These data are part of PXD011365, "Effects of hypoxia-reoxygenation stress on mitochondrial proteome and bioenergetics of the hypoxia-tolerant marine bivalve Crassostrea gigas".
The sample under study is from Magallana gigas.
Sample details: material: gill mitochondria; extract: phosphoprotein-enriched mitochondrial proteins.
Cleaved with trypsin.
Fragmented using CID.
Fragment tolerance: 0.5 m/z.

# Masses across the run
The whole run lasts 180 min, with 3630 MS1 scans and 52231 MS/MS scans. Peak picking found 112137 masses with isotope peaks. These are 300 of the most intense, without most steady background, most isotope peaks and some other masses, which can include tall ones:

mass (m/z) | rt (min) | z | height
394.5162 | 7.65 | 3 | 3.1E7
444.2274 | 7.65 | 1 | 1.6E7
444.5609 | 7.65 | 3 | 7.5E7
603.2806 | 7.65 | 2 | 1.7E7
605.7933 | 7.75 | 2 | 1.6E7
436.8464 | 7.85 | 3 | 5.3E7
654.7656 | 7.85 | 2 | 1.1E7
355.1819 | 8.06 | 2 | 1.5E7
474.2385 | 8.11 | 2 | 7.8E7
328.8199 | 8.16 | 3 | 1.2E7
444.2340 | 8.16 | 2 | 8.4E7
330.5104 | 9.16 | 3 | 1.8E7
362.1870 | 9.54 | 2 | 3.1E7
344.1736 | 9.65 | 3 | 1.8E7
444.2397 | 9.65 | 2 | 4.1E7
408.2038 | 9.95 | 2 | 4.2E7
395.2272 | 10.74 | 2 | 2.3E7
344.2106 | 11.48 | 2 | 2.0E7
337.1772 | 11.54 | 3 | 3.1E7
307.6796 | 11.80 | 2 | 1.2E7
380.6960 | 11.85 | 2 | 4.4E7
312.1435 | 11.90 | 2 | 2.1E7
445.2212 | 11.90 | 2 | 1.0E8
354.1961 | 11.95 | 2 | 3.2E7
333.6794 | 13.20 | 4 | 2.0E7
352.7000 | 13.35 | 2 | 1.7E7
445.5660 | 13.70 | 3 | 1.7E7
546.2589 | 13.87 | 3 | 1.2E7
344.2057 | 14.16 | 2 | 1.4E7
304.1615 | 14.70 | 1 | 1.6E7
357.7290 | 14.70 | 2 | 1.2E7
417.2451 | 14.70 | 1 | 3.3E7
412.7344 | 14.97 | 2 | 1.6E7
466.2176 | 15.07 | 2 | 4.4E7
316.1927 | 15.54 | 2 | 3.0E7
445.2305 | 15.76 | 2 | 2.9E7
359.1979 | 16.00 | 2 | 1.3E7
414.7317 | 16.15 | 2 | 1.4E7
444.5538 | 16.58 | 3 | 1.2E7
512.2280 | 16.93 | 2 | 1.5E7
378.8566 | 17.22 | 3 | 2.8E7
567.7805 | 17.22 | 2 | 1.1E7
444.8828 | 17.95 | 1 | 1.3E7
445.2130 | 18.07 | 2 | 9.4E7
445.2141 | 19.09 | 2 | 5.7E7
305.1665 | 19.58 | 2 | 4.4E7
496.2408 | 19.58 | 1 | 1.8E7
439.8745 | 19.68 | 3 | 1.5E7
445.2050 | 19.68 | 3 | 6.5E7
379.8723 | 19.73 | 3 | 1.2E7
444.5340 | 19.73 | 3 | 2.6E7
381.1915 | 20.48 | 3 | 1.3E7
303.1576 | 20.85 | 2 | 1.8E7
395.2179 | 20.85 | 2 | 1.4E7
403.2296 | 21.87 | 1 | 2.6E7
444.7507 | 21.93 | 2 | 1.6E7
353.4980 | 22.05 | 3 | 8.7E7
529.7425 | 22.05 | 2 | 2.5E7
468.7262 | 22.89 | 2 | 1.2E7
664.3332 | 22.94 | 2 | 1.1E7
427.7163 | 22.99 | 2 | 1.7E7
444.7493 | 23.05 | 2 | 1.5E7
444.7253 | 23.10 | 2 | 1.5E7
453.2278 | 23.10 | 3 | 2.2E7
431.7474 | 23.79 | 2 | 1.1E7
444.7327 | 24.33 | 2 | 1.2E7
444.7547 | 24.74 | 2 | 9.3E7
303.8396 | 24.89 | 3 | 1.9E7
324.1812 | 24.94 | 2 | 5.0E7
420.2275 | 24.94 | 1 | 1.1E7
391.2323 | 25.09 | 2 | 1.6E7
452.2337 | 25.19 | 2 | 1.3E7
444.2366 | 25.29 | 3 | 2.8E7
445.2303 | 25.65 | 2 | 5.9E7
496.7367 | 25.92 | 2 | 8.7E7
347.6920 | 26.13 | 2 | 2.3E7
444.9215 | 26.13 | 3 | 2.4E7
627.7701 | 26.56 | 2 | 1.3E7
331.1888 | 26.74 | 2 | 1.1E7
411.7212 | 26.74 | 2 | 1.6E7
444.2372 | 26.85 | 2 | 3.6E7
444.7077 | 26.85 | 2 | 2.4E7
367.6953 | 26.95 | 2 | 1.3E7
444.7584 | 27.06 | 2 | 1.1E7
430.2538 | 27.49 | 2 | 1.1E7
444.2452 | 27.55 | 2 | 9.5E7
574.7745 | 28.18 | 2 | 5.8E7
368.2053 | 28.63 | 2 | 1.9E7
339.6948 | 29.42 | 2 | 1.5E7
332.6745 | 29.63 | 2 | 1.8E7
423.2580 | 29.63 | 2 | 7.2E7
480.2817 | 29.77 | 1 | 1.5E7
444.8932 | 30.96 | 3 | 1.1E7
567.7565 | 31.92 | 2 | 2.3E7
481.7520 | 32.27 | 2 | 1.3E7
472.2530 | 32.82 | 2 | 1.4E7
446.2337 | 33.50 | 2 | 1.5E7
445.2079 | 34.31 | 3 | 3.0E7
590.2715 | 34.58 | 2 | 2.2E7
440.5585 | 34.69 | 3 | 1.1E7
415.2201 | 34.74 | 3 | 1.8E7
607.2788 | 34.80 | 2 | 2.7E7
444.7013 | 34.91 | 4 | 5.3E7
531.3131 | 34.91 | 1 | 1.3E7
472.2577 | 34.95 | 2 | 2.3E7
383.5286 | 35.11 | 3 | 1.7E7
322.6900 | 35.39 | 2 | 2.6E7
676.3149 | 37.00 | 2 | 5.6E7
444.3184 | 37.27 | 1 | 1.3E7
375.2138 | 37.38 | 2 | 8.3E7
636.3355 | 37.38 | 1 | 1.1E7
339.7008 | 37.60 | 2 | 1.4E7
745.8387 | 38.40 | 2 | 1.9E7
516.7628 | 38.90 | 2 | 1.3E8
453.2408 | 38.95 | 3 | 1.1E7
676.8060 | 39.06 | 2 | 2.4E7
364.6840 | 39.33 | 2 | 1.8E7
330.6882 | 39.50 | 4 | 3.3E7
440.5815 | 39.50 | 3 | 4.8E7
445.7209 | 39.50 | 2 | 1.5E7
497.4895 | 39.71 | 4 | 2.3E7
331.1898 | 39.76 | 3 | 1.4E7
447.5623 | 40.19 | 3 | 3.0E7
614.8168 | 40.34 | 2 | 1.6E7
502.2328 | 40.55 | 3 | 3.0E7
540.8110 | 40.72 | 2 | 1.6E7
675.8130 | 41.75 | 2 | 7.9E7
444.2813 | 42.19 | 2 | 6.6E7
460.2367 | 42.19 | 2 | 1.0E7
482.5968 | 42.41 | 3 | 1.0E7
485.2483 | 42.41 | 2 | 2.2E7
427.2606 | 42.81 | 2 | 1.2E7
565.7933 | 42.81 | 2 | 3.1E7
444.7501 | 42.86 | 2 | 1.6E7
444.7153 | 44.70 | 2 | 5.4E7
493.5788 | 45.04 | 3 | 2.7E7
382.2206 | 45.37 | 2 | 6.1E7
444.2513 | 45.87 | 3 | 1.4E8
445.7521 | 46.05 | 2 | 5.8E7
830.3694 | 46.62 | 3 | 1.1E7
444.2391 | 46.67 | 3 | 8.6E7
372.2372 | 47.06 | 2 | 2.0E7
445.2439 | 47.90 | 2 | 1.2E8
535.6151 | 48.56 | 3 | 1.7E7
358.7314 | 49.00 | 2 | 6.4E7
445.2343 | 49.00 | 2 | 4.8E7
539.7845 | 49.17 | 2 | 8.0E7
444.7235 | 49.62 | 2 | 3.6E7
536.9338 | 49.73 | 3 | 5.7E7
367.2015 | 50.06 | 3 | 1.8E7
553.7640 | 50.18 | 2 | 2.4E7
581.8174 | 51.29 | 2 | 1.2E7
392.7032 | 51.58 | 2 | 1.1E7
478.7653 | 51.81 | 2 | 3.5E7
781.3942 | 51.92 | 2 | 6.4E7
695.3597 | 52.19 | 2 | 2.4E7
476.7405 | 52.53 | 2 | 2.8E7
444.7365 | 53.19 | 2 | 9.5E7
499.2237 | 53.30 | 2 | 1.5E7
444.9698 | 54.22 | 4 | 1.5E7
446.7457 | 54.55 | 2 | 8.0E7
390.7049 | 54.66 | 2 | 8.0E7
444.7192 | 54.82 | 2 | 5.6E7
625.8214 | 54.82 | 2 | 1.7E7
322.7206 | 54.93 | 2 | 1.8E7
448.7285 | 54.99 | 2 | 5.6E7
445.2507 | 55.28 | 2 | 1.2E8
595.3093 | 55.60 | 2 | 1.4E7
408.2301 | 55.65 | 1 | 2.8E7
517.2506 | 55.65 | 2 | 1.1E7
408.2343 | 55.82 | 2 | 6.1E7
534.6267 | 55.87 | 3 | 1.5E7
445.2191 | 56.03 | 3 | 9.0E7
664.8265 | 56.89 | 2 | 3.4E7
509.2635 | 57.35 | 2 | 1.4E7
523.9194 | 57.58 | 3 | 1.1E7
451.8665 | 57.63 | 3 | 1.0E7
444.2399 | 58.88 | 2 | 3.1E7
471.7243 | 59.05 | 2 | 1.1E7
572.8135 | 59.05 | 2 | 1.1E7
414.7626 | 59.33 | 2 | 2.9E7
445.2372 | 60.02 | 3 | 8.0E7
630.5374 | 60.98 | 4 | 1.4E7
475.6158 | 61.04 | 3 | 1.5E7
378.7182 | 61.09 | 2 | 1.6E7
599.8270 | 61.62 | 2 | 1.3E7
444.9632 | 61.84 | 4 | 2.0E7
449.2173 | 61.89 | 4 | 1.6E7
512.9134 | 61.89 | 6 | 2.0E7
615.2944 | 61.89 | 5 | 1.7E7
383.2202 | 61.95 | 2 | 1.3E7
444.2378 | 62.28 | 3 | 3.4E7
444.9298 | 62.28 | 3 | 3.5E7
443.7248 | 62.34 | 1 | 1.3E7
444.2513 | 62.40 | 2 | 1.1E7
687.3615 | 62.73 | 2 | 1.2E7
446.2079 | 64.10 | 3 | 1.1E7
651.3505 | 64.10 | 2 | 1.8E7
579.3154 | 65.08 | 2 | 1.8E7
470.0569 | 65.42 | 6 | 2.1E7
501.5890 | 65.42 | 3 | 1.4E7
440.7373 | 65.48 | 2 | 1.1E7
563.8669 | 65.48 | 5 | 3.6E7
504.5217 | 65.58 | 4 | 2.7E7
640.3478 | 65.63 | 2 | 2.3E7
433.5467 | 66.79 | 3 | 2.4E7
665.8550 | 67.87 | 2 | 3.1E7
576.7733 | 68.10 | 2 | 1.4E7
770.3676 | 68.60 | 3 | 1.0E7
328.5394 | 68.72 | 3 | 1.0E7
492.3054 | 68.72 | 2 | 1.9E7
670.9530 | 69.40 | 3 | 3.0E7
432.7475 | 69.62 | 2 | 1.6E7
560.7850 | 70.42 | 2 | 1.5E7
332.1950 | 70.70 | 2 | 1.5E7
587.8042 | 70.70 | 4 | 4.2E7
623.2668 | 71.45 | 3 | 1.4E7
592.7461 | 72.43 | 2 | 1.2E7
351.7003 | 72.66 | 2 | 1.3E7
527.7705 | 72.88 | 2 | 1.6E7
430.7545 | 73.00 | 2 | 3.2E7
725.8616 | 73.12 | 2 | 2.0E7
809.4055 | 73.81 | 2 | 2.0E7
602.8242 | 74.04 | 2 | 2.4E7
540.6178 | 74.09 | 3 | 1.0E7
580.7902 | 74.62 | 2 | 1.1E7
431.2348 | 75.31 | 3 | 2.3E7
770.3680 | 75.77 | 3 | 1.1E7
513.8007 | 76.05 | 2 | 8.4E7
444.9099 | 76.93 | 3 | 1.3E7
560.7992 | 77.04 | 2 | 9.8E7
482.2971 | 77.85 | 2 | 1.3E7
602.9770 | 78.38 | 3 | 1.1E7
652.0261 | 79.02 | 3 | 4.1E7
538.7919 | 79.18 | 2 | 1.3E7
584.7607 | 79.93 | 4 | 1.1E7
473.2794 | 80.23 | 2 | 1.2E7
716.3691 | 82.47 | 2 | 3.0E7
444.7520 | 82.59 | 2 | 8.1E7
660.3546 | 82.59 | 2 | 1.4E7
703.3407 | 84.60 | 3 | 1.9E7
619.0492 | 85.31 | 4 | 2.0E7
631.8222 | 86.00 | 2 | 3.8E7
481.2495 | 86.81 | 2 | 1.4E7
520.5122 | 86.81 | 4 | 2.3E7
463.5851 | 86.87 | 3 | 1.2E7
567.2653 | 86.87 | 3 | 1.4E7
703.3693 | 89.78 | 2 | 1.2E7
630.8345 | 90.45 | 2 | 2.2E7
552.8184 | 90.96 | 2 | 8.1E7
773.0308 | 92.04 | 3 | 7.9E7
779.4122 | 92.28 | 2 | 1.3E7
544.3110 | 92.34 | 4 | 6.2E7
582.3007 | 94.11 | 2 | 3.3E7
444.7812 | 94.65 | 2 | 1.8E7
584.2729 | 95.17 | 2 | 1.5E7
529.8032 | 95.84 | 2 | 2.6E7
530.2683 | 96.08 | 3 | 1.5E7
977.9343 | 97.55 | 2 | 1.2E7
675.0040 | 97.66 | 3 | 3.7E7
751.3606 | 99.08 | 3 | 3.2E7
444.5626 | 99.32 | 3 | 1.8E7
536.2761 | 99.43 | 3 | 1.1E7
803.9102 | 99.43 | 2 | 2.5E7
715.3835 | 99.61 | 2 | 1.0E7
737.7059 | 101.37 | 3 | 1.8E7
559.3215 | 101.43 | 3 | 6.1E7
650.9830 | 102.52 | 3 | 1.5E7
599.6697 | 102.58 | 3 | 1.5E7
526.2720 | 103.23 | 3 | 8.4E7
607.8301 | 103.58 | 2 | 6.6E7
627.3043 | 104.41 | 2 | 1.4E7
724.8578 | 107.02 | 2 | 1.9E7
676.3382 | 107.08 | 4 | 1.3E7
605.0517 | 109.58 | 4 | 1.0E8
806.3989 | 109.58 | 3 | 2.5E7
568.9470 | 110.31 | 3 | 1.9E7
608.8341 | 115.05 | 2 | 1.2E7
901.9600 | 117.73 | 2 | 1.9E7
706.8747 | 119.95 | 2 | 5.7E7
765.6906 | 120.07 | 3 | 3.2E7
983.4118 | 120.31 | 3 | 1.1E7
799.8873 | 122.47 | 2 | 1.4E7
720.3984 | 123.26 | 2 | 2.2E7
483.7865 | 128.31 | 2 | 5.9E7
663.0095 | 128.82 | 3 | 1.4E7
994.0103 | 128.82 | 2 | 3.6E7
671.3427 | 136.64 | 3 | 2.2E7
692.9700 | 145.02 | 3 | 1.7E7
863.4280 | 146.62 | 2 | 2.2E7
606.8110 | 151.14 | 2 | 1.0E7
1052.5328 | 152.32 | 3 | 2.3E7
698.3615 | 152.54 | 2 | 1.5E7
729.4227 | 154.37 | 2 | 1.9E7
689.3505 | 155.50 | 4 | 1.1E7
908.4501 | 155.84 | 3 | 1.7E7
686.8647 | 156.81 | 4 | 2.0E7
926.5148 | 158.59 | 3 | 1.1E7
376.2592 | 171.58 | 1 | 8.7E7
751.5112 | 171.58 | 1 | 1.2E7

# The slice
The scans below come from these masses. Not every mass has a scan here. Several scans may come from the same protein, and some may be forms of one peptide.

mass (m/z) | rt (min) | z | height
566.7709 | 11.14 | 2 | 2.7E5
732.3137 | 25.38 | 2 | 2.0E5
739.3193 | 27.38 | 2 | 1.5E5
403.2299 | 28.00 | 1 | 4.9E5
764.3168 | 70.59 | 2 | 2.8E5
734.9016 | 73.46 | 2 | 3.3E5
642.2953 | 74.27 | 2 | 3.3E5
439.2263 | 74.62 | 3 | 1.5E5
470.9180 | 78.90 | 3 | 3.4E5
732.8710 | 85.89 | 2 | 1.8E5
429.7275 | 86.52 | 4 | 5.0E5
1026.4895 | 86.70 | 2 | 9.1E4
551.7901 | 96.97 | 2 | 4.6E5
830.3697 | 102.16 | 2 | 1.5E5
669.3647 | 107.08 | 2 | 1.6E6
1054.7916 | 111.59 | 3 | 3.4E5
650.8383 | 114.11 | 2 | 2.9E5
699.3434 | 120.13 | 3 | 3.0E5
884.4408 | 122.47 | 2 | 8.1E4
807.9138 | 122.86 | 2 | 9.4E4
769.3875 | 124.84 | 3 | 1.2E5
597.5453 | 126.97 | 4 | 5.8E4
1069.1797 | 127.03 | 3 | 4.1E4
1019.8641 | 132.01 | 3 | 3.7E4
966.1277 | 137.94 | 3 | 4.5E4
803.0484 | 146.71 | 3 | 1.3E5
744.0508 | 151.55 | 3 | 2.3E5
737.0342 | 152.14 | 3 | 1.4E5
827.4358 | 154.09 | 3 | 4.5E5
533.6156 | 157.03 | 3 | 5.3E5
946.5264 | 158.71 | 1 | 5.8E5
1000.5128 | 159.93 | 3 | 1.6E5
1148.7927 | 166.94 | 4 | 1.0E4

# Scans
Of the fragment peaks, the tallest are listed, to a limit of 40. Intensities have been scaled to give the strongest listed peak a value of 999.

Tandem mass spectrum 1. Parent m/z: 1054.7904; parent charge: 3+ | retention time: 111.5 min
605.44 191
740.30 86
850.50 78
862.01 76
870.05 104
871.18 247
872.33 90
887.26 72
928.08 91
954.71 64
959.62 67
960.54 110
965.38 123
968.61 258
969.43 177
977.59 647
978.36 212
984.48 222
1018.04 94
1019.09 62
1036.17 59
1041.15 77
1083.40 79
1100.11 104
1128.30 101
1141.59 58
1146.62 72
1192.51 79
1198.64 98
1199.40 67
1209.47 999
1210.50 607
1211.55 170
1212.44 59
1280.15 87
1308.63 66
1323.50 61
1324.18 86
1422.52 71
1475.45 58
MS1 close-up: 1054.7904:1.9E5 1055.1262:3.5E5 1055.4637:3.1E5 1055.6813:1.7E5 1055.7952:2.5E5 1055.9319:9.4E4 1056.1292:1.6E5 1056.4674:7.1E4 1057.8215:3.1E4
Peak annotations:
y10^2+: 605.44
y6: 740.30
b14-H2O^2+: 862.01
y7 or b14^2+: 871.18
b15^2+: 928.08
y16^2+: 960.54
b8: 965.38
b16-H2O^2+: 968.61
b16^2+: 977.59
y17^2+: 1018.04
b9: 1128.30
b19^2+: 1146.62
y10-NH3: 1192.51
y10: 1209.47
y10 13C: 1210.50
y11: 1308.63
y12: 1422.52
Peptide matches:
1. YSQKDDLDYN(+0.98)GYNYNVPLQMYDNNSK [more likely than not, 70%]
2. YSQKDDLDYNGYN(+0.98)YNVPLQMYDNNSK [less likely, 10%]
Too few site-determining ions to place the modification firmly.

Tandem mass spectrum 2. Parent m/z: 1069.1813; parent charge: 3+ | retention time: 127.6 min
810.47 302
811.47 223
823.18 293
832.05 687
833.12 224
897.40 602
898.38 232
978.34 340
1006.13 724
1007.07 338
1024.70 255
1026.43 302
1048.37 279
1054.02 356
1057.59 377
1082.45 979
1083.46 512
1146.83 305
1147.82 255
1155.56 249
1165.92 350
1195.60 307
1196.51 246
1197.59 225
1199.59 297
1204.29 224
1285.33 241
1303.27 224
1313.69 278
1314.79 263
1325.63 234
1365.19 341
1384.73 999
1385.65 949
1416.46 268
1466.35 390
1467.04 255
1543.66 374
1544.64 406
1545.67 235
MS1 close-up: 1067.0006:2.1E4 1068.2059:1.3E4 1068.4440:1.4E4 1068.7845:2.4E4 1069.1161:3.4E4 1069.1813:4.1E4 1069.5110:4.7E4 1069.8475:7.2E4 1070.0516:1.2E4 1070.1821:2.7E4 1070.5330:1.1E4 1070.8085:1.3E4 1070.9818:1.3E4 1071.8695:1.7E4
Peak annotations:
y7: 810.47
y15^2+: 832.05
y8: 897.40
y8 13C: 898.38
b17^2+: 1006.13
y18^2+: 1024.70
y10: 1082.45
y10 13C: 1083.46
y20^2+: 1146.83
y11: 1195.60
y11 13C: 1196.51
y22^2+: 1285.33
y23^2+: 1313.69
b24-H2O^2+: 1325.63
b25^2+: 1416.46
b13: 1543.66
Peptide matches:
1. VSYETGYNMIHFTPIQELGQSNSAYSIR [highly likely, 90%]

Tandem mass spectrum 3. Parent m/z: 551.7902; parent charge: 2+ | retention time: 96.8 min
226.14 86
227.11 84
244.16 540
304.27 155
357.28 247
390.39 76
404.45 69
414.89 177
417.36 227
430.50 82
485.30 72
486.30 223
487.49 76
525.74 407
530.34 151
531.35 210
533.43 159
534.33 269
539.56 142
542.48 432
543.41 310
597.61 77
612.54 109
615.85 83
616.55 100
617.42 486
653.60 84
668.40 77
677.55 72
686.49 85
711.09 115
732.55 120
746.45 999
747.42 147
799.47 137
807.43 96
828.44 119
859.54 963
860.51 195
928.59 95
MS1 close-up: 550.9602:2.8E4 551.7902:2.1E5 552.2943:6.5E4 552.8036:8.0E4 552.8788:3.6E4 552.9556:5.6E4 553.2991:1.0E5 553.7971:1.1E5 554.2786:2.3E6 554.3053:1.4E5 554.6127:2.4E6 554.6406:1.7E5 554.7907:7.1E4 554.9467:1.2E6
Peak annotations:
b2-H2O: 226.14
b2: 244.16
y2: 304.27
b3: 357.28
y3: 417.36
y7^2+: 430.50
y8-H2O^2+: 485.30
b4: 486.30
b4 13C: 487.49
y4: 530.34
precursor-H2O^2+: 542.48
y5: 617.42
b6-H2O: 668.40
b6: 686.49
y6: 746.45
y6 13C: 747.42
b7: 799.47
y7: 859.54
y7 13C: 860.51
b8: 928.59
Peptide matches:
1. DQIESLLER [almost certain, 99%]

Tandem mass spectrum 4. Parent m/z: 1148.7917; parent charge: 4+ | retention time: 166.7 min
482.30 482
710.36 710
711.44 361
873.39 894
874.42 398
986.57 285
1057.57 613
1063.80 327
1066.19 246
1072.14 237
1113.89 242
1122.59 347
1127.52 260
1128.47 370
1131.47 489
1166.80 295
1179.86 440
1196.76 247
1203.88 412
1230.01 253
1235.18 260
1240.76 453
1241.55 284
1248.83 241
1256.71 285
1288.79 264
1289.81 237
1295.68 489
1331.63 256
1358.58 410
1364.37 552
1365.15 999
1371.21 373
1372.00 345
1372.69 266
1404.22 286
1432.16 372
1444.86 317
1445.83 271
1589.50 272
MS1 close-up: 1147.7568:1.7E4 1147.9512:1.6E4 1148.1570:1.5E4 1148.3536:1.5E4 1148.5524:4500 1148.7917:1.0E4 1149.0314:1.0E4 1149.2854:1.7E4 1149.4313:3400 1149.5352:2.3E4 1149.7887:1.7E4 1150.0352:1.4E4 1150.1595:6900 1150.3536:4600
Peak annotations: nothing assigned
Peptide matches: no confident match

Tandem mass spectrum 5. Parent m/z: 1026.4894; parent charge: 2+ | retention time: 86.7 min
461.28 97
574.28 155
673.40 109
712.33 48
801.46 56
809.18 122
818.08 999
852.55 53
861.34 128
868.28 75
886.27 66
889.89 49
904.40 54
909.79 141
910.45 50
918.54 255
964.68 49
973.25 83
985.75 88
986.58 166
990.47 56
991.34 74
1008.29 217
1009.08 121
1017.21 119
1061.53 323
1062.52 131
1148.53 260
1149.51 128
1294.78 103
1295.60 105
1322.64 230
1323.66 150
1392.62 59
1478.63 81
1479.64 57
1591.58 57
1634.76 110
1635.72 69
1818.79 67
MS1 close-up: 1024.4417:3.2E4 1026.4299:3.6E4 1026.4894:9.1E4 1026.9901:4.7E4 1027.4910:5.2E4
Peak annotations:
y4: 461.28
y5: 574.28
y6: 673.40
b8-H2O: 712.33
y7: 801.46
y14^2+: 818.08
y15-H2O^2+: 852.55
y15^2+: 861.34
b9-H2O: 886.27
y16^2+: 889.89
b9: 904.40
y17^2+: 918.54
y8: 964.68
b10-H2O: 973.25
b10: 991.34
precursor-H2O^2+: 1017.21
y9: 1061.53
y9 13C: 1062.52
y10: 1148.53
y10 13C: 1149.51
y11: 1322.64
y11 13C: 1323.66
b14: 1478.63
b14 13C: 1479.64
b15: 1591.58
y14: 1634.76
y14 13C: 1635.72
Peptide matches:
1. SEGGSPSQC(+71.04)SPYQVLNISK [highly likely, 90%]

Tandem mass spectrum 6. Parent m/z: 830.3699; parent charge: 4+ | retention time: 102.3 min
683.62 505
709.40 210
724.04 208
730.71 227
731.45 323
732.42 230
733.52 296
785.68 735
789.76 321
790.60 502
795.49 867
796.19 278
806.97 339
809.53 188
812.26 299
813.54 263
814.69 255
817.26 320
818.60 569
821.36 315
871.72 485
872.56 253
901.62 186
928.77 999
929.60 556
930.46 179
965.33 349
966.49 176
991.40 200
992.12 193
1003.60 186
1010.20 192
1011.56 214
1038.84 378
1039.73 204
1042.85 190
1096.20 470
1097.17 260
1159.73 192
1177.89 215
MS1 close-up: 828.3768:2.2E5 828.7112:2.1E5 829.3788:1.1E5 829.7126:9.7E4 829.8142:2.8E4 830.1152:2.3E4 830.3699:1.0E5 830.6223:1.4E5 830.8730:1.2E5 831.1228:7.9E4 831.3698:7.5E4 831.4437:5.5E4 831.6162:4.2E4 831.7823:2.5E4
Peak annotations:
y6: 733.52
y19^3+: 785.68
y13^2+ or b13^2+: 789.76
y14^2+: 871.72
y15^2+: 928.77
b8: 965.33
b8 13C: 966.49
y16^2+: 1010.20
y17^2+: 1038.84
y18^2+: 1096.20
y19^2+: 1177.89
Peptide matches:
1. YSQKDDLDYN(+0.98)GYNYNVPLQMYDNNSKR [less likely, 20%]
2. YSQKDDLDYNGYN(+0.98)YNVPLQMYDNNSKR [less likely, 15%]
3. YSQKDDLDYNGYNYN(+0.98)VPLQMYDNNSKR [less likely, 15%]
4. YSQKDDLDYNGYNYNVPLQMYDNN(+0.98)SKR [less likely, 15%]
Too few site-determining ions to place the modification firmly.

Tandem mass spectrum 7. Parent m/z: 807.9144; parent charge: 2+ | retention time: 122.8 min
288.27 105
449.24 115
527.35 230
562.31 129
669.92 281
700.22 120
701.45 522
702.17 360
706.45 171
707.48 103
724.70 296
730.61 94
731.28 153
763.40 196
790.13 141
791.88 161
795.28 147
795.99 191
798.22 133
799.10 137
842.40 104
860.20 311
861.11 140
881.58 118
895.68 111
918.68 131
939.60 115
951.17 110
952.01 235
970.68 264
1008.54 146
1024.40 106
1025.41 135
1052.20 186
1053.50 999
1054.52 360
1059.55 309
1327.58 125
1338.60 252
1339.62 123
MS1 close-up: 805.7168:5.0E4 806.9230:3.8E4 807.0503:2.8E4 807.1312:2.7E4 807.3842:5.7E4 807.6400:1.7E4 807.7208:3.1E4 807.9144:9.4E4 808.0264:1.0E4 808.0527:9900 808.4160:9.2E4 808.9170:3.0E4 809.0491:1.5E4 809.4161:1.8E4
Peak annotations:
y2: 288.27
b4: 449.24
y8^2+: 527.35
b5: 562.31
y11^2+: 669.92
precursor-H2O^2+: 799.10
y6: 842.40
y8: 1053.50
y8 13C: 1054.52
b11: 1327.58
y11: 1338.60
y11 13C: 1339.62
Peptide matches:
1. YIN(+0.98)GLPNYYLDIR [about even, 60%]

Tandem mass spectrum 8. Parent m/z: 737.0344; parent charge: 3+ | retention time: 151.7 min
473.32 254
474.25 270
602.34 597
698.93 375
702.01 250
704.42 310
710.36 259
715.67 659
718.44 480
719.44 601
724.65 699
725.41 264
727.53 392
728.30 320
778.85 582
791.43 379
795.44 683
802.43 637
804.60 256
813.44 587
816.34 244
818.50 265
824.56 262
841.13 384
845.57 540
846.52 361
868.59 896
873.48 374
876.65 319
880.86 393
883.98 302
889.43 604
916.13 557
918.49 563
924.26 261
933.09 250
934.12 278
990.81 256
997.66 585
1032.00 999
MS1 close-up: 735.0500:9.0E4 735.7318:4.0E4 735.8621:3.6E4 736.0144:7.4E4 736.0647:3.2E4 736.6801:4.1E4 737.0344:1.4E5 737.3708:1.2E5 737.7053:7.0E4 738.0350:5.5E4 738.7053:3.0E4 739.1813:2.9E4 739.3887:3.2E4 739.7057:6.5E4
Peak annotations: nothing assigned
Peptide matches: no confident match

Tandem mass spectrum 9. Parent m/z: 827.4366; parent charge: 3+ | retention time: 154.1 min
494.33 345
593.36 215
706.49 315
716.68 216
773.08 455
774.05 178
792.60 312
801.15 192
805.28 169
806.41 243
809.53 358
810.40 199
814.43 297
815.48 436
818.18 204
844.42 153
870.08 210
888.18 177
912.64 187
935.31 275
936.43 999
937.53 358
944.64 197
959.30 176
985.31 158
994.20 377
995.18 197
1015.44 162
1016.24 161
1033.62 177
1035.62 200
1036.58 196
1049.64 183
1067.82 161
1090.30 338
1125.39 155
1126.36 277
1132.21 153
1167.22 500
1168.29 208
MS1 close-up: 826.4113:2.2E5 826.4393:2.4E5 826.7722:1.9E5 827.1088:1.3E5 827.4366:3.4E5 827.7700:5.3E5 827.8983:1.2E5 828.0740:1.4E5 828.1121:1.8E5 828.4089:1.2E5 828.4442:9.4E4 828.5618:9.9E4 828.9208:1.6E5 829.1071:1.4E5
Peak annotations:
y4: 494.33
y5: 593.36
y6: 706.49
b13^2+ or y13-H2O^2+: 716.68
b14^2+: 773.08
b15-H2O^2+: 814.43
b16^2+: 888.18
y8: 936.43
y8 13C: 937.53
b17^2+: 944.64
y17^2+: 959.30
b18^2+: 994.20
y9: 1049.64
b19^2+: 1067.82
b20^2+: 1132.21
Peptide matches:
1. ETGYIRPLTLDGDITEIVFEAK [almost certain, 99%]

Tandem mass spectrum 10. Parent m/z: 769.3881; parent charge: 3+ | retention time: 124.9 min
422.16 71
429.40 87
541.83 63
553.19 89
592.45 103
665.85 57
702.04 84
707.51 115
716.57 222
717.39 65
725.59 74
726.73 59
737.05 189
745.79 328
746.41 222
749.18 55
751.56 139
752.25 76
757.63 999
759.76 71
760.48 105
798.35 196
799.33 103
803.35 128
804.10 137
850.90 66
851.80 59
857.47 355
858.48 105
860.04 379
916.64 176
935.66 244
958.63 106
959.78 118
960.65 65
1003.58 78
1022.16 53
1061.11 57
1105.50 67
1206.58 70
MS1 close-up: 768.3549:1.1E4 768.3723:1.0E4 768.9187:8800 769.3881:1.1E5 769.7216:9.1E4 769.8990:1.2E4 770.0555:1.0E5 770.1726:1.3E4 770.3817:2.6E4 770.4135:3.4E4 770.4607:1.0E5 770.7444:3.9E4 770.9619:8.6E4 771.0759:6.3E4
Peak annotations: nothing assigned
Peptide matches: no confident match

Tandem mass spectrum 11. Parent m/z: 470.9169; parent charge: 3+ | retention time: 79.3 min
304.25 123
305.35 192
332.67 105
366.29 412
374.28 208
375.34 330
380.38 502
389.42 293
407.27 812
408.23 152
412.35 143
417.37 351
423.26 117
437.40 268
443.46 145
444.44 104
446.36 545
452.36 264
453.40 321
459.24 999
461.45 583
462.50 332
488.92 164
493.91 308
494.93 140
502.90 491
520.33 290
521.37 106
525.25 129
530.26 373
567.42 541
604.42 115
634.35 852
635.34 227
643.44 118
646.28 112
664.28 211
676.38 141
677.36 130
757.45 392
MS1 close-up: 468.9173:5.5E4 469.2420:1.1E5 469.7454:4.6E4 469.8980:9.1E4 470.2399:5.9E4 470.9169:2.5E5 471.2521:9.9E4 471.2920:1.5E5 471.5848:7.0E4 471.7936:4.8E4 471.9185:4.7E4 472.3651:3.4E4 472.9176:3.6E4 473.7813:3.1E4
Peak annotations:
b7^2+: 332.67
y6^2+: 374.28
b8^2+: 389.42
y3: 407.27
y3 13C: 408.23
b4: 423.26
b9-H2O^2+ or y8-H2O^2+: 437.40
b9^2+ or y8^2+: 446.36
b10^2+: 502.90
y4: 520.33
y4 13C: 521.37
y5: 634.35
y5 13C: 635.34
b7-H2O: 646.28
b7: 664.28
Peptide matches:
1. N(+0.98)GHIPGSLNIPYK [highly likely, 95%]

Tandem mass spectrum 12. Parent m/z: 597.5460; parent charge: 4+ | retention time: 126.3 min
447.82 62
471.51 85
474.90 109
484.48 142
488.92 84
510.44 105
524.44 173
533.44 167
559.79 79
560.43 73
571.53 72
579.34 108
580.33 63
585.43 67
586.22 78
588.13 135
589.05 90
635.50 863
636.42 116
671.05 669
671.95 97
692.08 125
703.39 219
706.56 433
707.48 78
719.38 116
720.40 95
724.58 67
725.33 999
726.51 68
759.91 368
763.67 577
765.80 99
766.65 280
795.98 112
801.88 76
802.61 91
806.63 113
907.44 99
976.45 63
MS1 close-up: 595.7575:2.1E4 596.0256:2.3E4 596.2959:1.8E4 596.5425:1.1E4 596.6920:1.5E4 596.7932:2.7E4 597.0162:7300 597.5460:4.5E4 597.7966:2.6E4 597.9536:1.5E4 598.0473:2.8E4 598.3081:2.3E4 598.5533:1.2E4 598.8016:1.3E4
Peak annotations:
y12^3+: 447.82
y13^3+: 471.51
b9^2+: 488.92
b10^2+: 524.44
y9^2+: 533.44
b11^2+: 559.79
b12-H2O^2+: 579.34
y11^2+: 635.50
y12^2+: 671.05
y13^2+: 706.56
y20^3+: 725.33
y15^2+: 806.63
b9: 976.45
Peptide matches:
1. VDVDHPLSLAAGFPHFASGYMR [highly likely, 90%]

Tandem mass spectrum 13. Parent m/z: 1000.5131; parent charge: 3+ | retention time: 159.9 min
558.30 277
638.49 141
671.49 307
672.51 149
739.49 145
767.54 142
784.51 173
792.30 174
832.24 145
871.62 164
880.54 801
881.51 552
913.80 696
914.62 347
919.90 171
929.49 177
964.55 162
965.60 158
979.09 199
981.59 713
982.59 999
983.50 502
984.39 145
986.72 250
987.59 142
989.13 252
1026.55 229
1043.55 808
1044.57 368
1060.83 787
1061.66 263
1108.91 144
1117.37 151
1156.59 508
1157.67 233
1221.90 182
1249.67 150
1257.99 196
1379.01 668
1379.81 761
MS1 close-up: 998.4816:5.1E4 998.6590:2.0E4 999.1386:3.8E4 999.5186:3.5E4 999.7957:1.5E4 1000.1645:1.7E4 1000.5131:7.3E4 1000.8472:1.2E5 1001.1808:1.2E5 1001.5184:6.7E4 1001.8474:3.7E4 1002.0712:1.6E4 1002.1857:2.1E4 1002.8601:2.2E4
Peak annotations:
y5: 558.30
y6: 671.49
y6 13C: 672.51
a7: 739.49
y7: 784.51
y8: 871.62
b8: 880.54
b8 13C: 881.51
b16-H2O^2+: 913.80
b9-NH3: 964.55
b17^2+: 979.09
b9: 981.59
y10-NH3: 1026.55
y10: 1043.55
y10 13C: 1044.57
y19^2+: 1060.83
b20^2+ or y20-NH3^2+: 1108.91
y20^2+: 1117.37
y11: 1156.59
y11 13C: 1157.67
b22^2+: 1221.90
b25^2+ or y25^2+: 1379.01
Peptide matches:
1. LEPGQEIITPEQIMTYLGDSILENAPK [highly likely, 90%]

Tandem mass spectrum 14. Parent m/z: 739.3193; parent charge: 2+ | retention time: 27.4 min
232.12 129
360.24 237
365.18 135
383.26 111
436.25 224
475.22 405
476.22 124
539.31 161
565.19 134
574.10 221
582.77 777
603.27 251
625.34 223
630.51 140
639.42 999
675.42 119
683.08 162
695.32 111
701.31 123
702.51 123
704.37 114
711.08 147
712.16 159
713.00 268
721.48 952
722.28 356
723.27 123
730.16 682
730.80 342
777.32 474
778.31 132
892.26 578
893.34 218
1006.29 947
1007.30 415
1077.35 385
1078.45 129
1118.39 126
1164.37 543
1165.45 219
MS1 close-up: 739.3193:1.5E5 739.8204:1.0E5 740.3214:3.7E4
Peak annotations:
y2: 232.12
y3: 360.24
b4-H2O: 383.26
y4: 475.22
y4 13C: 476.22
y9^2+: 539.31
y10^2+: 582.77
y5: 603.27
y11^2+: 639.42
b7: 701.31
precursor-H2O^2+: 730.16
y6: 777.32
y6 13C: 778.31
y7: 892.26
y7 13C: 893.34
y8: 1006.29
y8 13C: 1007.30
y9: 1077.35
y9 13C: 1078.45
b10: 1118.39
y10: 1164.37
y10 13C: 1165.45
Peptide matches:
1. EALSANDC(+71.04)QDQGR [highly likely, 90%]

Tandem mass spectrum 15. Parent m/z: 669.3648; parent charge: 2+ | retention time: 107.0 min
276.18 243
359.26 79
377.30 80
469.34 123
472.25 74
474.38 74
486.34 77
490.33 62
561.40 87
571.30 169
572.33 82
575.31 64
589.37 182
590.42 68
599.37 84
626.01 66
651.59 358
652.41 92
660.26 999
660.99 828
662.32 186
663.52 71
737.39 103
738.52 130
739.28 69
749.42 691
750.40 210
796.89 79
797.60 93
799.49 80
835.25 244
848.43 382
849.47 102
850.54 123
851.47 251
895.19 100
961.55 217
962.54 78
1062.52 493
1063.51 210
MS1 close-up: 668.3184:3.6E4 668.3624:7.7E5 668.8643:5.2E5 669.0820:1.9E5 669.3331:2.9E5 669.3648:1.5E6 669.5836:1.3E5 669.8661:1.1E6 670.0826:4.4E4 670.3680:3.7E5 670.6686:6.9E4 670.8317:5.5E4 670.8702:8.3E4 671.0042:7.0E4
Peak annotations:
b2: 276.18
b3-H2O: 359.26
b3: 377.30
b4-H2O: 472.25
y3: 474.38
b4: 490.33
b5-H2O: 571.30
y4: 575.31
b5: 589.37
b5 13C: 590.42
precursor-H2O^2+: 660.26
y5: 662.32
y5 13C: 663.52
y6: 749.42
y6 13C: 750.40
y7: 848.43
y7 13C: 849.47
y8: 961.55
y8 13C: 962.54
y9: 1062.52
y9 13C: 1063.51
Peptide matches:
1. FQTLVSSTWLR [almost certain, 99%]

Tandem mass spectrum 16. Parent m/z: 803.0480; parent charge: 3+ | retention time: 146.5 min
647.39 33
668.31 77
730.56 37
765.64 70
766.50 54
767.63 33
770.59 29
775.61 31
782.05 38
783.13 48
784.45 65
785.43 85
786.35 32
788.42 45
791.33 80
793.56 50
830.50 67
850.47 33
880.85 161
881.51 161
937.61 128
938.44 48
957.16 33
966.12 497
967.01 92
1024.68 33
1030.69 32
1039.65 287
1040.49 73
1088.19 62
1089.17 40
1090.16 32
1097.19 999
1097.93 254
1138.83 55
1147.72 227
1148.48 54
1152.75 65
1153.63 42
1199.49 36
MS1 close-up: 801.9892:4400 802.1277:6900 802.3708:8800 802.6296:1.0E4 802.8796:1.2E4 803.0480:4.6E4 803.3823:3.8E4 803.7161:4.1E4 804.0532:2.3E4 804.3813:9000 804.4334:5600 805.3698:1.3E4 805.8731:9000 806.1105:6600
Peak annotations:
b6: 647.39
y6: 668.31
y15^2+: 830.50
y16^2+: 880.85
y17^2+: 937.61
y18^2+: 966.12
y19^2+: 1039.65
y20^2+: 1097.19
y21^2+: 1147.72
y11: 1199.49
Peptide matches:
1. ITDFGLTEFLAGTEEDPSEHAK [almost certain, 99%]

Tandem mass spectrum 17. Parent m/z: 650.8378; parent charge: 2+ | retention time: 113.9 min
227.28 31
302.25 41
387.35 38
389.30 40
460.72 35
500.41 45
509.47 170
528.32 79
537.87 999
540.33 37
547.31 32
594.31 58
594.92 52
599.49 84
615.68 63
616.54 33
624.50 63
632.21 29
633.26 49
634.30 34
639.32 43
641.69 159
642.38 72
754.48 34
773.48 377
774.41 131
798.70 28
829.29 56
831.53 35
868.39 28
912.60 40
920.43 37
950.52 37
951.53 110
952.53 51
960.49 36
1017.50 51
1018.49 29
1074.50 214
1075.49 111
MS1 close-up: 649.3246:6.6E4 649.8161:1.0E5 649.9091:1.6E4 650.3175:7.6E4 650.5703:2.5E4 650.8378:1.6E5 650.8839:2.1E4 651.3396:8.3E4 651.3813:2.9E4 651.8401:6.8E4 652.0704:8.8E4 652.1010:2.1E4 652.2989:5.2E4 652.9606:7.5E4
Peak annotations:
b2: 227.28
y6^2+: 387.35
y7^2+: 460.72
y8^2+: 509.47
b5: 528.32
y9^2+: 537.87
y4: 547.31
y10^2+: 594.31
precursor-H2O^2+: 641.69
b7: 754.48
y6: 773.48
y6 13C: 774.41
a8: 912.60
y7: 920.43
y8: 1017.50
y8 13C: 1018.49
y9: 1074.50
y9 13C: 1075.49
Peptide matches:
1. LLGPFPEWEGR [almost certain, 99%]

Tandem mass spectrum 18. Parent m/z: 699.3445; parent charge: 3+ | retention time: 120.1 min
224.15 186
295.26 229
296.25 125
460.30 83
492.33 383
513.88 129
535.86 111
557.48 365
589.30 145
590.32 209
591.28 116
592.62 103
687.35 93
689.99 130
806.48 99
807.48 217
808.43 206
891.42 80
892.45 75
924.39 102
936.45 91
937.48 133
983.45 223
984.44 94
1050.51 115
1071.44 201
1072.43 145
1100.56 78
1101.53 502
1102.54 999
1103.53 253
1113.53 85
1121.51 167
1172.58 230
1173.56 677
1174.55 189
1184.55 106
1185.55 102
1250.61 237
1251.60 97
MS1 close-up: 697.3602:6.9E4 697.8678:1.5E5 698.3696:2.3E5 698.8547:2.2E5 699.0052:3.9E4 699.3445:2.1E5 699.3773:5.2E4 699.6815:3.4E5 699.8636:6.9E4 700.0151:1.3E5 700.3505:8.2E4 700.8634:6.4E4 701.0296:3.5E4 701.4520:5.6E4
Peak annotations:
y8^2+: 492.33
b9^2+: 513.88
y9^2+: 535.86
b10^2+: 557.48
y10^2+: 592.62
y8: 983.45
y8 13C: 984.44
b10: 1113.53
Peptide matches:
1. LVHFDPGFLSPGQEYSFR [about even, 60%]

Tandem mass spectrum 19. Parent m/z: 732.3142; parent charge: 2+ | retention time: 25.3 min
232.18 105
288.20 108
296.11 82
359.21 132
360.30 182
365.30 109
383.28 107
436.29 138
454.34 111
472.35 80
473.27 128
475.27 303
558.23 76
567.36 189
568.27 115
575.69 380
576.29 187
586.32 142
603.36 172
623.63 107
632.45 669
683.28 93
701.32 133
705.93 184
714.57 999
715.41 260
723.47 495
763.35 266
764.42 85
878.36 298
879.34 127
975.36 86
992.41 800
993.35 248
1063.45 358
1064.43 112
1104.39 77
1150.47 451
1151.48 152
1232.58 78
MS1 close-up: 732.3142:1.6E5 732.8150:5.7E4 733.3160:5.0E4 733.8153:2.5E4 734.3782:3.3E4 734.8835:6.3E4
Compared with scan 14, the neutral mass is about 14.01 Da lighter. Shared peaks include that scan's b7, y2, y3, y4 and y5. Moved by the same mass: scan 14's b10 to 1104.39, y6 to 763.35, y7 to 878.36, y8 to 992.41, y9 to 1063.45.
Peak annotations:
y2: 232.18
b3-H2O: 296.11
y3: 360.30
b4-H2O: 383.28
b5-H2O: 454.34
b5: 472.35
y4: 475.27
a6: 558.23
y10^2+: 575.69
b6: 586.32
y5: 603.36
y11^2+: 632.45
b7-H2O: 683.28
b7: 701.32
precursor-H2O^2+: 723.47
y6: 763.35
y6 13C: 764.42
y7: 878.36
y7 13C: 879.34
y8-NH3: 975.36
y8: 992.41
y8 13C: 993.35
y9: 1063.45
y9 13C: 1064.43
b10: 1104.39
y10: 1150.47
y10 13C: 1151.48
b11: 1232.58
Peptide matches:
1. EALSANDC(+57.02)QDQGR [almost certain, 99%]

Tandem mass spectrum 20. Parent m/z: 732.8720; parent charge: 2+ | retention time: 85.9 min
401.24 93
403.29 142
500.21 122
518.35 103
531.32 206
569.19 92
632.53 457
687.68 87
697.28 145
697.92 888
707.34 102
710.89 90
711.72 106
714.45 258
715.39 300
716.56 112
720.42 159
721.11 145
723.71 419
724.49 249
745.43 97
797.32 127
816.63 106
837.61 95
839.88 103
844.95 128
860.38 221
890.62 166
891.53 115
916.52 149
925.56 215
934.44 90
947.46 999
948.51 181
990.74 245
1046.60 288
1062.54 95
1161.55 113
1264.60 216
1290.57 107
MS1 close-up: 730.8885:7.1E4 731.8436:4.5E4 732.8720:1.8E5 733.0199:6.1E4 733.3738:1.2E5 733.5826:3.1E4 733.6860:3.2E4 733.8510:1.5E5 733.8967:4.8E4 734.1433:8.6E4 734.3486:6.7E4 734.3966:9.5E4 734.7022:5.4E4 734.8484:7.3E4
Peak annotations:
b4-H2O: 401.24
y3: 403.29
b5-H2O: 500.21
b5: 518.35
y4: 531.32
y5: 632.53
b7: 720.42
precursor-H2O^2+: 723.71
y6: 745.43
y7: 860.38
b9-H2O: 916.52
b9: 934.44
y8: 947.46
y8 13C: 948.51
y9: 1046.60
b10: 1062.54
b11: 1161.55
y11: 1264.60
b12: 1290.57
Peptide matches:
1. TVSMVSDLTQVER [almost certain, 99%]

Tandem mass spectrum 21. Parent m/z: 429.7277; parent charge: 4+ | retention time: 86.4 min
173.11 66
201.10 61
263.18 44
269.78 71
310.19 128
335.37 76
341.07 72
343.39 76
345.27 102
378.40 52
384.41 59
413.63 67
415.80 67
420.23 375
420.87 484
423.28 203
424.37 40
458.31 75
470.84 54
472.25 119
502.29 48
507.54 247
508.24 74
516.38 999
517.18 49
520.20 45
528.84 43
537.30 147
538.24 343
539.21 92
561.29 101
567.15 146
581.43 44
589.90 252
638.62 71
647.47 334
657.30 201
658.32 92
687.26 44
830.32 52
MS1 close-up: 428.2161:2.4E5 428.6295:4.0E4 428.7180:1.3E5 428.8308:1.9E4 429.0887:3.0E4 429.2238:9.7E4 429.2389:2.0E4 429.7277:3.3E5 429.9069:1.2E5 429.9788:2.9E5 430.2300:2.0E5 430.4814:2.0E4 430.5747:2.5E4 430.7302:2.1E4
Peak annotations:
y4^2+: 269.78
y2: 310.19
b7^2+: 378.40
y3: 423.28
y3 13C: 424.37
y7-H2O^2+: 472.25
b9^2+: 516.38
y4-H2O: 520.20
y4: 538.24
y4 13C: 539.21
b10^2+: 589.90
b11^2+: 647.47
y6-H2O: 830.32
Peptide matches:
1. QAHIPHALYFDLYK [highly likely, 90%]

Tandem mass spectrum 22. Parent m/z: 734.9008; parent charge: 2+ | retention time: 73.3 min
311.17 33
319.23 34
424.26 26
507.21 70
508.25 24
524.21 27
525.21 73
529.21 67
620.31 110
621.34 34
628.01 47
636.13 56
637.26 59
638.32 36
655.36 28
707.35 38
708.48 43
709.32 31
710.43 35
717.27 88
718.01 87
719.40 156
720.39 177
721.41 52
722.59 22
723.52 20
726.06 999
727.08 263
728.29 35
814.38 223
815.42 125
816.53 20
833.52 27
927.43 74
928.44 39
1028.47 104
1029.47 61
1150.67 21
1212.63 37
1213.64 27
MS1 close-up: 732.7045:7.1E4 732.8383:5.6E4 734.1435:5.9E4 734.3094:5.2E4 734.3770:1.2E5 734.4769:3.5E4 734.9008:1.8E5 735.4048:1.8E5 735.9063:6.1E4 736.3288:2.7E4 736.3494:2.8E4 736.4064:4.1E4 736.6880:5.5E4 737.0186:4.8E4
Peak annotations:
b3-NH3: 311.17
y3: 319.23
b4-NH3: 424.26
b5-H2O: 524.21
b5-NH3: 525.21
y5: 529.21
b6-H2O: 637.26
b6: 655.36
precursor-H2O^2+: 726.06
y8: 814.38
y8 13C: 815.42
y9: 927.43
y9 13C: 928.44
y10: 1028.47
y10 13C: 1029.47
b11: 1150.67
y12: 1212.63
y12 13C: 1213.64
Peptide matches:
1. QQALTLSPTPIN(+0.98)GK [highly likely, 95%]

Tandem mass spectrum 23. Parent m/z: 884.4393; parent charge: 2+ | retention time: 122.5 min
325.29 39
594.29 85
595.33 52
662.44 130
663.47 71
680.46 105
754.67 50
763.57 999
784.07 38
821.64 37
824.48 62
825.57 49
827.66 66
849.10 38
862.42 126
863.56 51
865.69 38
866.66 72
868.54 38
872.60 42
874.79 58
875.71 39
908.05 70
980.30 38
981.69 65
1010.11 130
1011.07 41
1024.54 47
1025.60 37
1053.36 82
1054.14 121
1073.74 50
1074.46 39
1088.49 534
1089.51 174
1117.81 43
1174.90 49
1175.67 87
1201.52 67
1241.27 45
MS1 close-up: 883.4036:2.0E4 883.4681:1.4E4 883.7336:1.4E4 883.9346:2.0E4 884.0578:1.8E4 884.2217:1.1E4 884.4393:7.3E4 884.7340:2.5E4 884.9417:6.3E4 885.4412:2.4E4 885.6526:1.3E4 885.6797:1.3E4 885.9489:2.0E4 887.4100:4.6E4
Peak annotations:
b6-H2O: 662.44
b6: 680.46
y12^2+: 763.57
y6: 862.42
y6 13C: 863.56
y8: 1088.49
y8 13C: 1089.51
y9: 1201.52
Peptide matches:
1. EIPLNLPEPEC(+71.04)WTR [less likely, 35%]

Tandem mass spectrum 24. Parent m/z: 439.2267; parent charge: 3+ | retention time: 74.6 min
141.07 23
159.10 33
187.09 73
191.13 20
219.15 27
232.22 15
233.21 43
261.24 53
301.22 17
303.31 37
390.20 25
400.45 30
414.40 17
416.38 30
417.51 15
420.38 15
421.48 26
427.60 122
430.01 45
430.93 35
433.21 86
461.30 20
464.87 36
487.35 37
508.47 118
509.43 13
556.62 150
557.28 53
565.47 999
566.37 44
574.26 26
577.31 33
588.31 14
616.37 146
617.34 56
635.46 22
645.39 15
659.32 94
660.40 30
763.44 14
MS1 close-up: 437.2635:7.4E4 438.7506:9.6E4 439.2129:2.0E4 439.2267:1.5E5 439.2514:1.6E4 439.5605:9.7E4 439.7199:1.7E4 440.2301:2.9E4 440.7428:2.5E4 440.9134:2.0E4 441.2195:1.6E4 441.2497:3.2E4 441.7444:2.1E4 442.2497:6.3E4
Peak annotations:
a2: 159.10
b2: 187.09
y3-NH3: 390.20
y7^2+: 400.45
precursor-H2O^3+: 433.21
y8^2+: 464.87
y9^2+: 508.47
y10-H2O^2+ or y10-NH3^2+: 556.62
y10^2+: 565.47
b6: 588.31
Peptide matches:
1. GENSEAIAHLFK [highly likely, 90%]

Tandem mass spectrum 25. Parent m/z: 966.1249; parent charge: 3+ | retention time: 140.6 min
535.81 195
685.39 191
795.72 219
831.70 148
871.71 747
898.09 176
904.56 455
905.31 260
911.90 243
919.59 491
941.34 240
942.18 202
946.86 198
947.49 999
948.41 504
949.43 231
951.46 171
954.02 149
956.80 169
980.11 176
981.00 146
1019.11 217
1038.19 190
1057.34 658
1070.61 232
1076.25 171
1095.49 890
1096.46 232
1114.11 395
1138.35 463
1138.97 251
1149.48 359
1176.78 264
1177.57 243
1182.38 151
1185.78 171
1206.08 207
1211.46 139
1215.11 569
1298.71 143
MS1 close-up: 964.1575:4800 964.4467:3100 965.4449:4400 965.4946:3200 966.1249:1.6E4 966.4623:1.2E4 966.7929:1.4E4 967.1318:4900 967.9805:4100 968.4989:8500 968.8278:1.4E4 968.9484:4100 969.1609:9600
Peak annotations: nothing assigned
Peptide matches: not identified

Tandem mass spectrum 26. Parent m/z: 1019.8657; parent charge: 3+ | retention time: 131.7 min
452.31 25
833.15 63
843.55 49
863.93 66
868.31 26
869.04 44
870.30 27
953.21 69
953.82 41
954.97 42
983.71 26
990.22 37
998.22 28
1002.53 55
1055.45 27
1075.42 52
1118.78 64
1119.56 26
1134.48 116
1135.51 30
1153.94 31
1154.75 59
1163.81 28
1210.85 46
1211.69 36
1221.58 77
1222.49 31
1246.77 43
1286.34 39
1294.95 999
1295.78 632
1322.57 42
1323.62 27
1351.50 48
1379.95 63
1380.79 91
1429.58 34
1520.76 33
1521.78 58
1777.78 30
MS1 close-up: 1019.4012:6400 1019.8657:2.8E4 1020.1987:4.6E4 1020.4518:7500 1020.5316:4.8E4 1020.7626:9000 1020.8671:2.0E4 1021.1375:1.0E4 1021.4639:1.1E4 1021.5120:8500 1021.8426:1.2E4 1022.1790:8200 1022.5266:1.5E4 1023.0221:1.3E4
Peak annotations:
b5-H2O: 452.31
y7: 843.55
y15^2+: 868.31
y22^2+: 1153.94
y25^2+: 1294.95
b15: 1322.57
b15 13C: 1323.62
y11: 1351.50
Peptide matches:
1. LSVGLPALASIGATAAPTDESYEPSVYHIK [highly likely, 90%]

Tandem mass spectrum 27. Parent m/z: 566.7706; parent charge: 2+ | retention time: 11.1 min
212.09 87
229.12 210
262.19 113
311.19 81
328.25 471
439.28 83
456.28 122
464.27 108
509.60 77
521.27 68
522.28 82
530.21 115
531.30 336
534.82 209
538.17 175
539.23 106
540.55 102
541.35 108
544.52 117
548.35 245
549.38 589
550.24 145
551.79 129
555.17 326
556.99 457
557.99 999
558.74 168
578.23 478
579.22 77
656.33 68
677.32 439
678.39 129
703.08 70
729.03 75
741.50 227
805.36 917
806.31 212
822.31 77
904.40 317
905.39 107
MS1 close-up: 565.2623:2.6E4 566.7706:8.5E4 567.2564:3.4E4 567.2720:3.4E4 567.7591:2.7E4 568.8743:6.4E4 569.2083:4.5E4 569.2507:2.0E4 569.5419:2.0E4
Peak annotations:
b2-NH3: 212.09
b2: 229.12
y2: 262.19
b3-NH3: 311.19
b3: 328.25
b4-NH3: 439.28
b4: 456.28
y4: 464.27
y9^2+: 509.60
b5-NH3: 538.17
b5: 555.17
precursor-H2O^2+: 557.99
y5: 578.23
y5 13C: 579.22
y6: 677.32
y6 13C: 678.39
y7: 805.36
y7 13C: 806.31
y8: 904.40
y8 13C: 905.39
Peptide matches:
1. NNVQVNSDSR [almost certain, 99%]

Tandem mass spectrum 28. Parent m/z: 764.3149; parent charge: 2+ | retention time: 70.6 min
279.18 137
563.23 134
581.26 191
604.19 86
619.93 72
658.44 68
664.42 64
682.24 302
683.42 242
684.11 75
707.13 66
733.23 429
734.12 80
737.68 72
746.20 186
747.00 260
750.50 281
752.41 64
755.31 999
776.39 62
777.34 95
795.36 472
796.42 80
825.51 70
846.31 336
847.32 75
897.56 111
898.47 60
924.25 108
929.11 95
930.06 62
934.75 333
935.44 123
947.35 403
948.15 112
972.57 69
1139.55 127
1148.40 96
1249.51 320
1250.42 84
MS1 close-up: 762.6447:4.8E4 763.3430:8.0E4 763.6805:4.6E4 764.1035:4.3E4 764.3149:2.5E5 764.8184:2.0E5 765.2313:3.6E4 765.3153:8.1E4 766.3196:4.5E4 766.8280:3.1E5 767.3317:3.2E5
Peak annotations:
y2: 279.18
y5-H2O: 563.23
y5: 581.26
b5: 604.19
y6-H2O: 664.42
y6: 682.24
b6: 733.23
b6 13C: 734.12
precursor-H2O^2+: 755.31
y7-H2O: 777.34
y7: 795.36
y7 13C: 796.42
b7: 846.31
b7 13C: 847.32
b8: 947.35
b10: 1148.40
b11: 1249.51
b11 13C: 1250.42
Peptide matches:
1. C(+57.02)EDQAELTSNTPY [almost certain, 99%]

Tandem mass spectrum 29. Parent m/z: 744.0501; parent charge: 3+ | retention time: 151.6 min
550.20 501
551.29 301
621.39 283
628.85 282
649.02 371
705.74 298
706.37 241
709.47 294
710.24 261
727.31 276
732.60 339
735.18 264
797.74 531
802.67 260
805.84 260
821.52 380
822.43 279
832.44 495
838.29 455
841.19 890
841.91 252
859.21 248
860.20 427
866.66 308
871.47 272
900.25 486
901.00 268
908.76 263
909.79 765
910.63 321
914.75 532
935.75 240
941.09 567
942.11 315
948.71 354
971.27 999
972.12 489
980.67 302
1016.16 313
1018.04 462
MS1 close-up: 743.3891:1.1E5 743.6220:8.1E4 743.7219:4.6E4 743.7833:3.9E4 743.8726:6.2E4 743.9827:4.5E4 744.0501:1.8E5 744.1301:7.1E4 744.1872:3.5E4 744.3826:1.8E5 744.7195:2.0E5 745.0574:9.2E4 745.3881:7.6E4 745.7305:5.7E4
Peak annotations:
y4: 550.20
y5: 621.39
b12^2+: 649.02
b13^2+: 705.74
b15^2+: 805.84
y7: 821.52
b16^2+: 841.19
y16^2+: 900.25
b17^2+: 914.75
b18^2+: 971.27
Peptide matches:
1. SSEQPELVNQALLAEAFLDR [about even, 60%]

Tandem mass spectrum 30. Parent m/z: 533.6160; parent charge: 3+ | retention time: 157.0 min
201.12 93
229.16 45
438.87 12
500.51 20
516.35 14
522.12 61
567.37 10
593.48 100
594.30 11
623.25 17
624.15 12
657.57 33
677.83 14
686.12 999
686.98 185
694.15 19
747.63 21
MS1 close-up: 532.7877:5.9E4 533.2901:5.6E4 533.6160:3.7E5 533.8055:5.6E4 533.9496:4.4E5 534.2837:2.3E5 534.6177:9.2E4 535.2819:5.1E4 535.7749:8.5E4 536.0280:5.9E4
Peak annotations:
a2: 201.12
b2: 229.16
y10^2+: 593.48
y11^2+: 657.57
y12^2+: 686.12
b6: 747.63
Peptide matches:
1. DLGQWFEGVLGHLK [highly likely, 90%]

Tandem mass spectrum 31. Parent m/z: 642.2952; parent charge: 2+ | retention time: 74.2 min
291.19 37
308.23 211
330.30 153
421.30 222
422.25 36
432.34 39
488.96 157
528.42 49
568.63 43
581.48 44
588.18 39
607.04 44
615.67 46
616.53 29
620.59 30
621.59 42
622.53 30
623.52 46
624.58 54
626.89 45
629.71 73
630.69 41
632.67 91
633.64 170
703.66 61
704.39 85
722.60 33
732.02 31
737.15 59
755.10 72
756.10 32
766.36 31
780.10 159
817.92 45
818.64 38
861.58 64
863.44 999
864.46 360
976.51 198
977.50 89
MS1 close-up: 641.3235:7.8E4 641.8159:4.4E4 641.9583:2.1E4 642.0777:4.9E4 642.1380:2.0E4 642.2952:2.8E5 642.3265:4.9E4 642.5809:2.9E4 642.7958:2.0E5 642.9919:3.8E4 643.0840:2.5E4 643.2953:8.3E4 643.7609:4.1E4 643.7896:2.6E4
Peak annotations:
b2: 308.23
b3: 421.30
b3 13C: 422.25
y7^2+: 432.34
y8^2+: 488.96
y4: 581.48
precursor-H2O^2+: 633.64
y6: 766.36
y7: 863.44
y7 13C: 864.46
y8 or b8-H2O: 976.51
Peptide matches:
1. FC(+57.02)LPGQQYDR [almost certain, 99%]

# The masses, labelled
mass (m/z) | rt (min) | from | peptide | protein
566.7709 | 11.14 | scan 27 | NNVQVNSDSR | Contactin (A0A8W8NK61)
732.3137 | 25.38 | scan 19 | EALSANDC(+57.02)QDQGR | Glycogen debranching enzyme (A0A8W8NU04)
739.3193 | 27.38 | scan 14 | EALSANDC(+71.04)QDQGR | Glycogen debranching enzyme (A0A8W8NU04)
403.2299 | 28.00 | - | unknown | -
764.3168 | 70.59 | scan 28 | C(+57.02)EDQAELTSNTPY | Signal peptide, CUB and EGF-like domain-containing protein 3 (K1R890)
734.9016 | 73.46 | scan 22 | QQALTLSPTPIN(+0.98)GK | Plancitoxin-1 (A0A8W8LCQ8)
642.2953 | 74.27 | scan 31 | FC(+57.02)LPGQQYDR | Signal peptide, CUB and EGF-like domain-containing protein 3 (K1R890)
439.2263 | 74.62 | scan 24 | GENSEAIAHLFK | TNFR-Cys domain-containing protein (K1QTP2)
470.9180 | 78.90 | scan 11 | N(+0.98)GHIPGSLNIPYK | Rhodanese domain-containing protein (A0A8W8I9F3)
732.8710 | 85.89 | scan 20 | TVSMVSDLTQVER | Eukaryotic translation initiation factor 3 subunit F (A0A8W8KR26)
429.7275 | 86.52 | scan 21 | QAHIPHALYFDLYK | Rhodanese domain-containing protein (A0A8W8I9F3)
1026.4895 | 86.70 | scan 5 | SEGGSPSQC(+71.04)SPYQVLNISK | Plancitoxin-1 (A0A8W8LCQ8)
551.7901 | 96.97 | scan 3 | DQIESLLER | TNFR-Cys domain-containing protein (K1QTP2)
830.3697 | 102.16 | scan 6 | YSQKDDLDYN(+0.98)GYNYNVPLQMYDNNSKR (only a guess) | Signal peptide, CUB and EGF-like domain-containing protein 3 (K1R890), if the peptide is right
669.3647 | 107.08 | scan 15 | FQTLVSSTWLR | Rhodanese domain-containing protein (A0A8W8I9F3)
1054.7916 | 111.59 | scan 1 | YSQKDDLDYN(+0.98)GYNYNVPLQMYDNNSK (uncertain) | Signal peptide, CUB and EGF-like domain-containing protein 3 (K1R890), if the peptide is right
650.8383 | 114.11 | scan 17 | LLGPFPEWEGR | Glycogen debranching enzyme (A0A8W8NU04)
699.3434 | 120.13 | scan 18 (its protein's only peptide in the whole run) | LVHFDPGFLSPGQEYSFR (uncertain) | Uncharacterized protein (A0A8W8P1E9), if the peptide is right (rests on one peptide)
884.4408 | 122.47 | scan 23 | EIPLNLPEPEC(+71.04)WTR (only a guess) | Rhodanese domain-containing protein (A0A8W8I9F3), if the peptide is right
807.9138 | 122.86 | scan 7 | YIN(+0.98)GLPNYYLDIR (uncertain) | Glycogen debranching enzyme (A0A8W8NU04), if the peptide is right
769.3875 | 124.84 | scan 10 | unknown | -
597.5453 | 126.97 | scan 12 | VDVDHPLSLAAGFPHFASGYMR | Glycogen debranching enzyme (A0A8W8NU04)
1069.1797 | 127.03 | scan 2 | VSYETGYNMIHFTPIQELGQSNSAYSIR | Glycogen debranching enzyme (A0A8W8NU04)
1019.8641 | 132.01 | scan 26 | LSVGLPALASIGATAAPTDESYEPSVYHIK | Ubiquitin carboxyl-terminal hydrolase (K1R2Y0)
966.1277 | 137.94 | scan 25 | unknown | -
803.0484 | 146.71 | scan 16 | ITDFGLTEFLAGTEEDPSEHAK | Guanylate cyclase (A0A8W8I528)
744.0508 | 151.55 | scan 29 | SSEQPELVNQALLAEAFLDR (uncertain) | Ubiquitin carboxyl-terminal hydrolase (K1R2Y0), if the peptide is right
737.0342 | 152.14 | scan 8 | unknown | -
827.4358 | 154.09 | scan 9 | ETGYIRPLTLDGDITEIVFEAK | Glycogen debranching enzyme (A0A8W8NU04)
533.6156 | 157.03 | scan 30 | DLGQWFEGVLGHLK | Glycogen debranching enzyme (A0A8W8NU04)
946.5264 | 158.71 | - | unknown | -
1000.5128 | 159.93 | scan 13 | LEPGQEIITPEQIMTYLGDSILENAPK | Ubiquitin carboxyl-terminal hydrolase (K1R2Y0)
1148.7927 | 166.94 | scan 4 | unknown | -

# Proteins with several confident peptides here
- Scans 2, 9, 12, 14, 17, 19 and 30: 6 peptides of Glycogen debranching enzyme (A0A8W8NU04, Magallana gigas). These scans cover residues 176-186, 189-216, 620-632, 799-820, 1018-1031 and 1105-1126 of its 1587 residues. Scan 7 may belong here too.
- Scans 3 and 24: 2 peptides of TNFR-Cys domain-containing protein (CGI_10027837, K1QTP2, Magallana gigas). These scans cover residues 245-253 and 329-340 of its 490 residues.
- Scans 5 and 22: 2 peptides of Plancitoxin-1 (A0A8W8LCQ8, Magallana gigas). These scans cover residues 71-84 and 259-277 of its 346 residues.
- Scans 11, 15 and 21: 3 peptides of Rhodanese domain-containing protein (A0A8W8I9F3, Magallana gigas). These scans cover residues 25-35, 68-81 and 222-234 of its 297 residues. Scan 23 may belong here too.
- Scans 13 and 26: 2 peptides of Ubiquitin carboxyl-terminal hydrolase (CGI_10018382, K1R2Y0, Magallana gigas). These scans cover residues 141-170 and 207-233 of its 569 residues. Scan 29 may belong here too.
- Scans 28 and 31: 2 peptides of Signal peptide, CUB and EGF-like domain-containing protein 3 (CGI_10020353, K1R890, Magallana gigas). These scans cover residues 931-940 and 1224-1236 of its 1348 residues. Scans 1 and 6 may belong here too.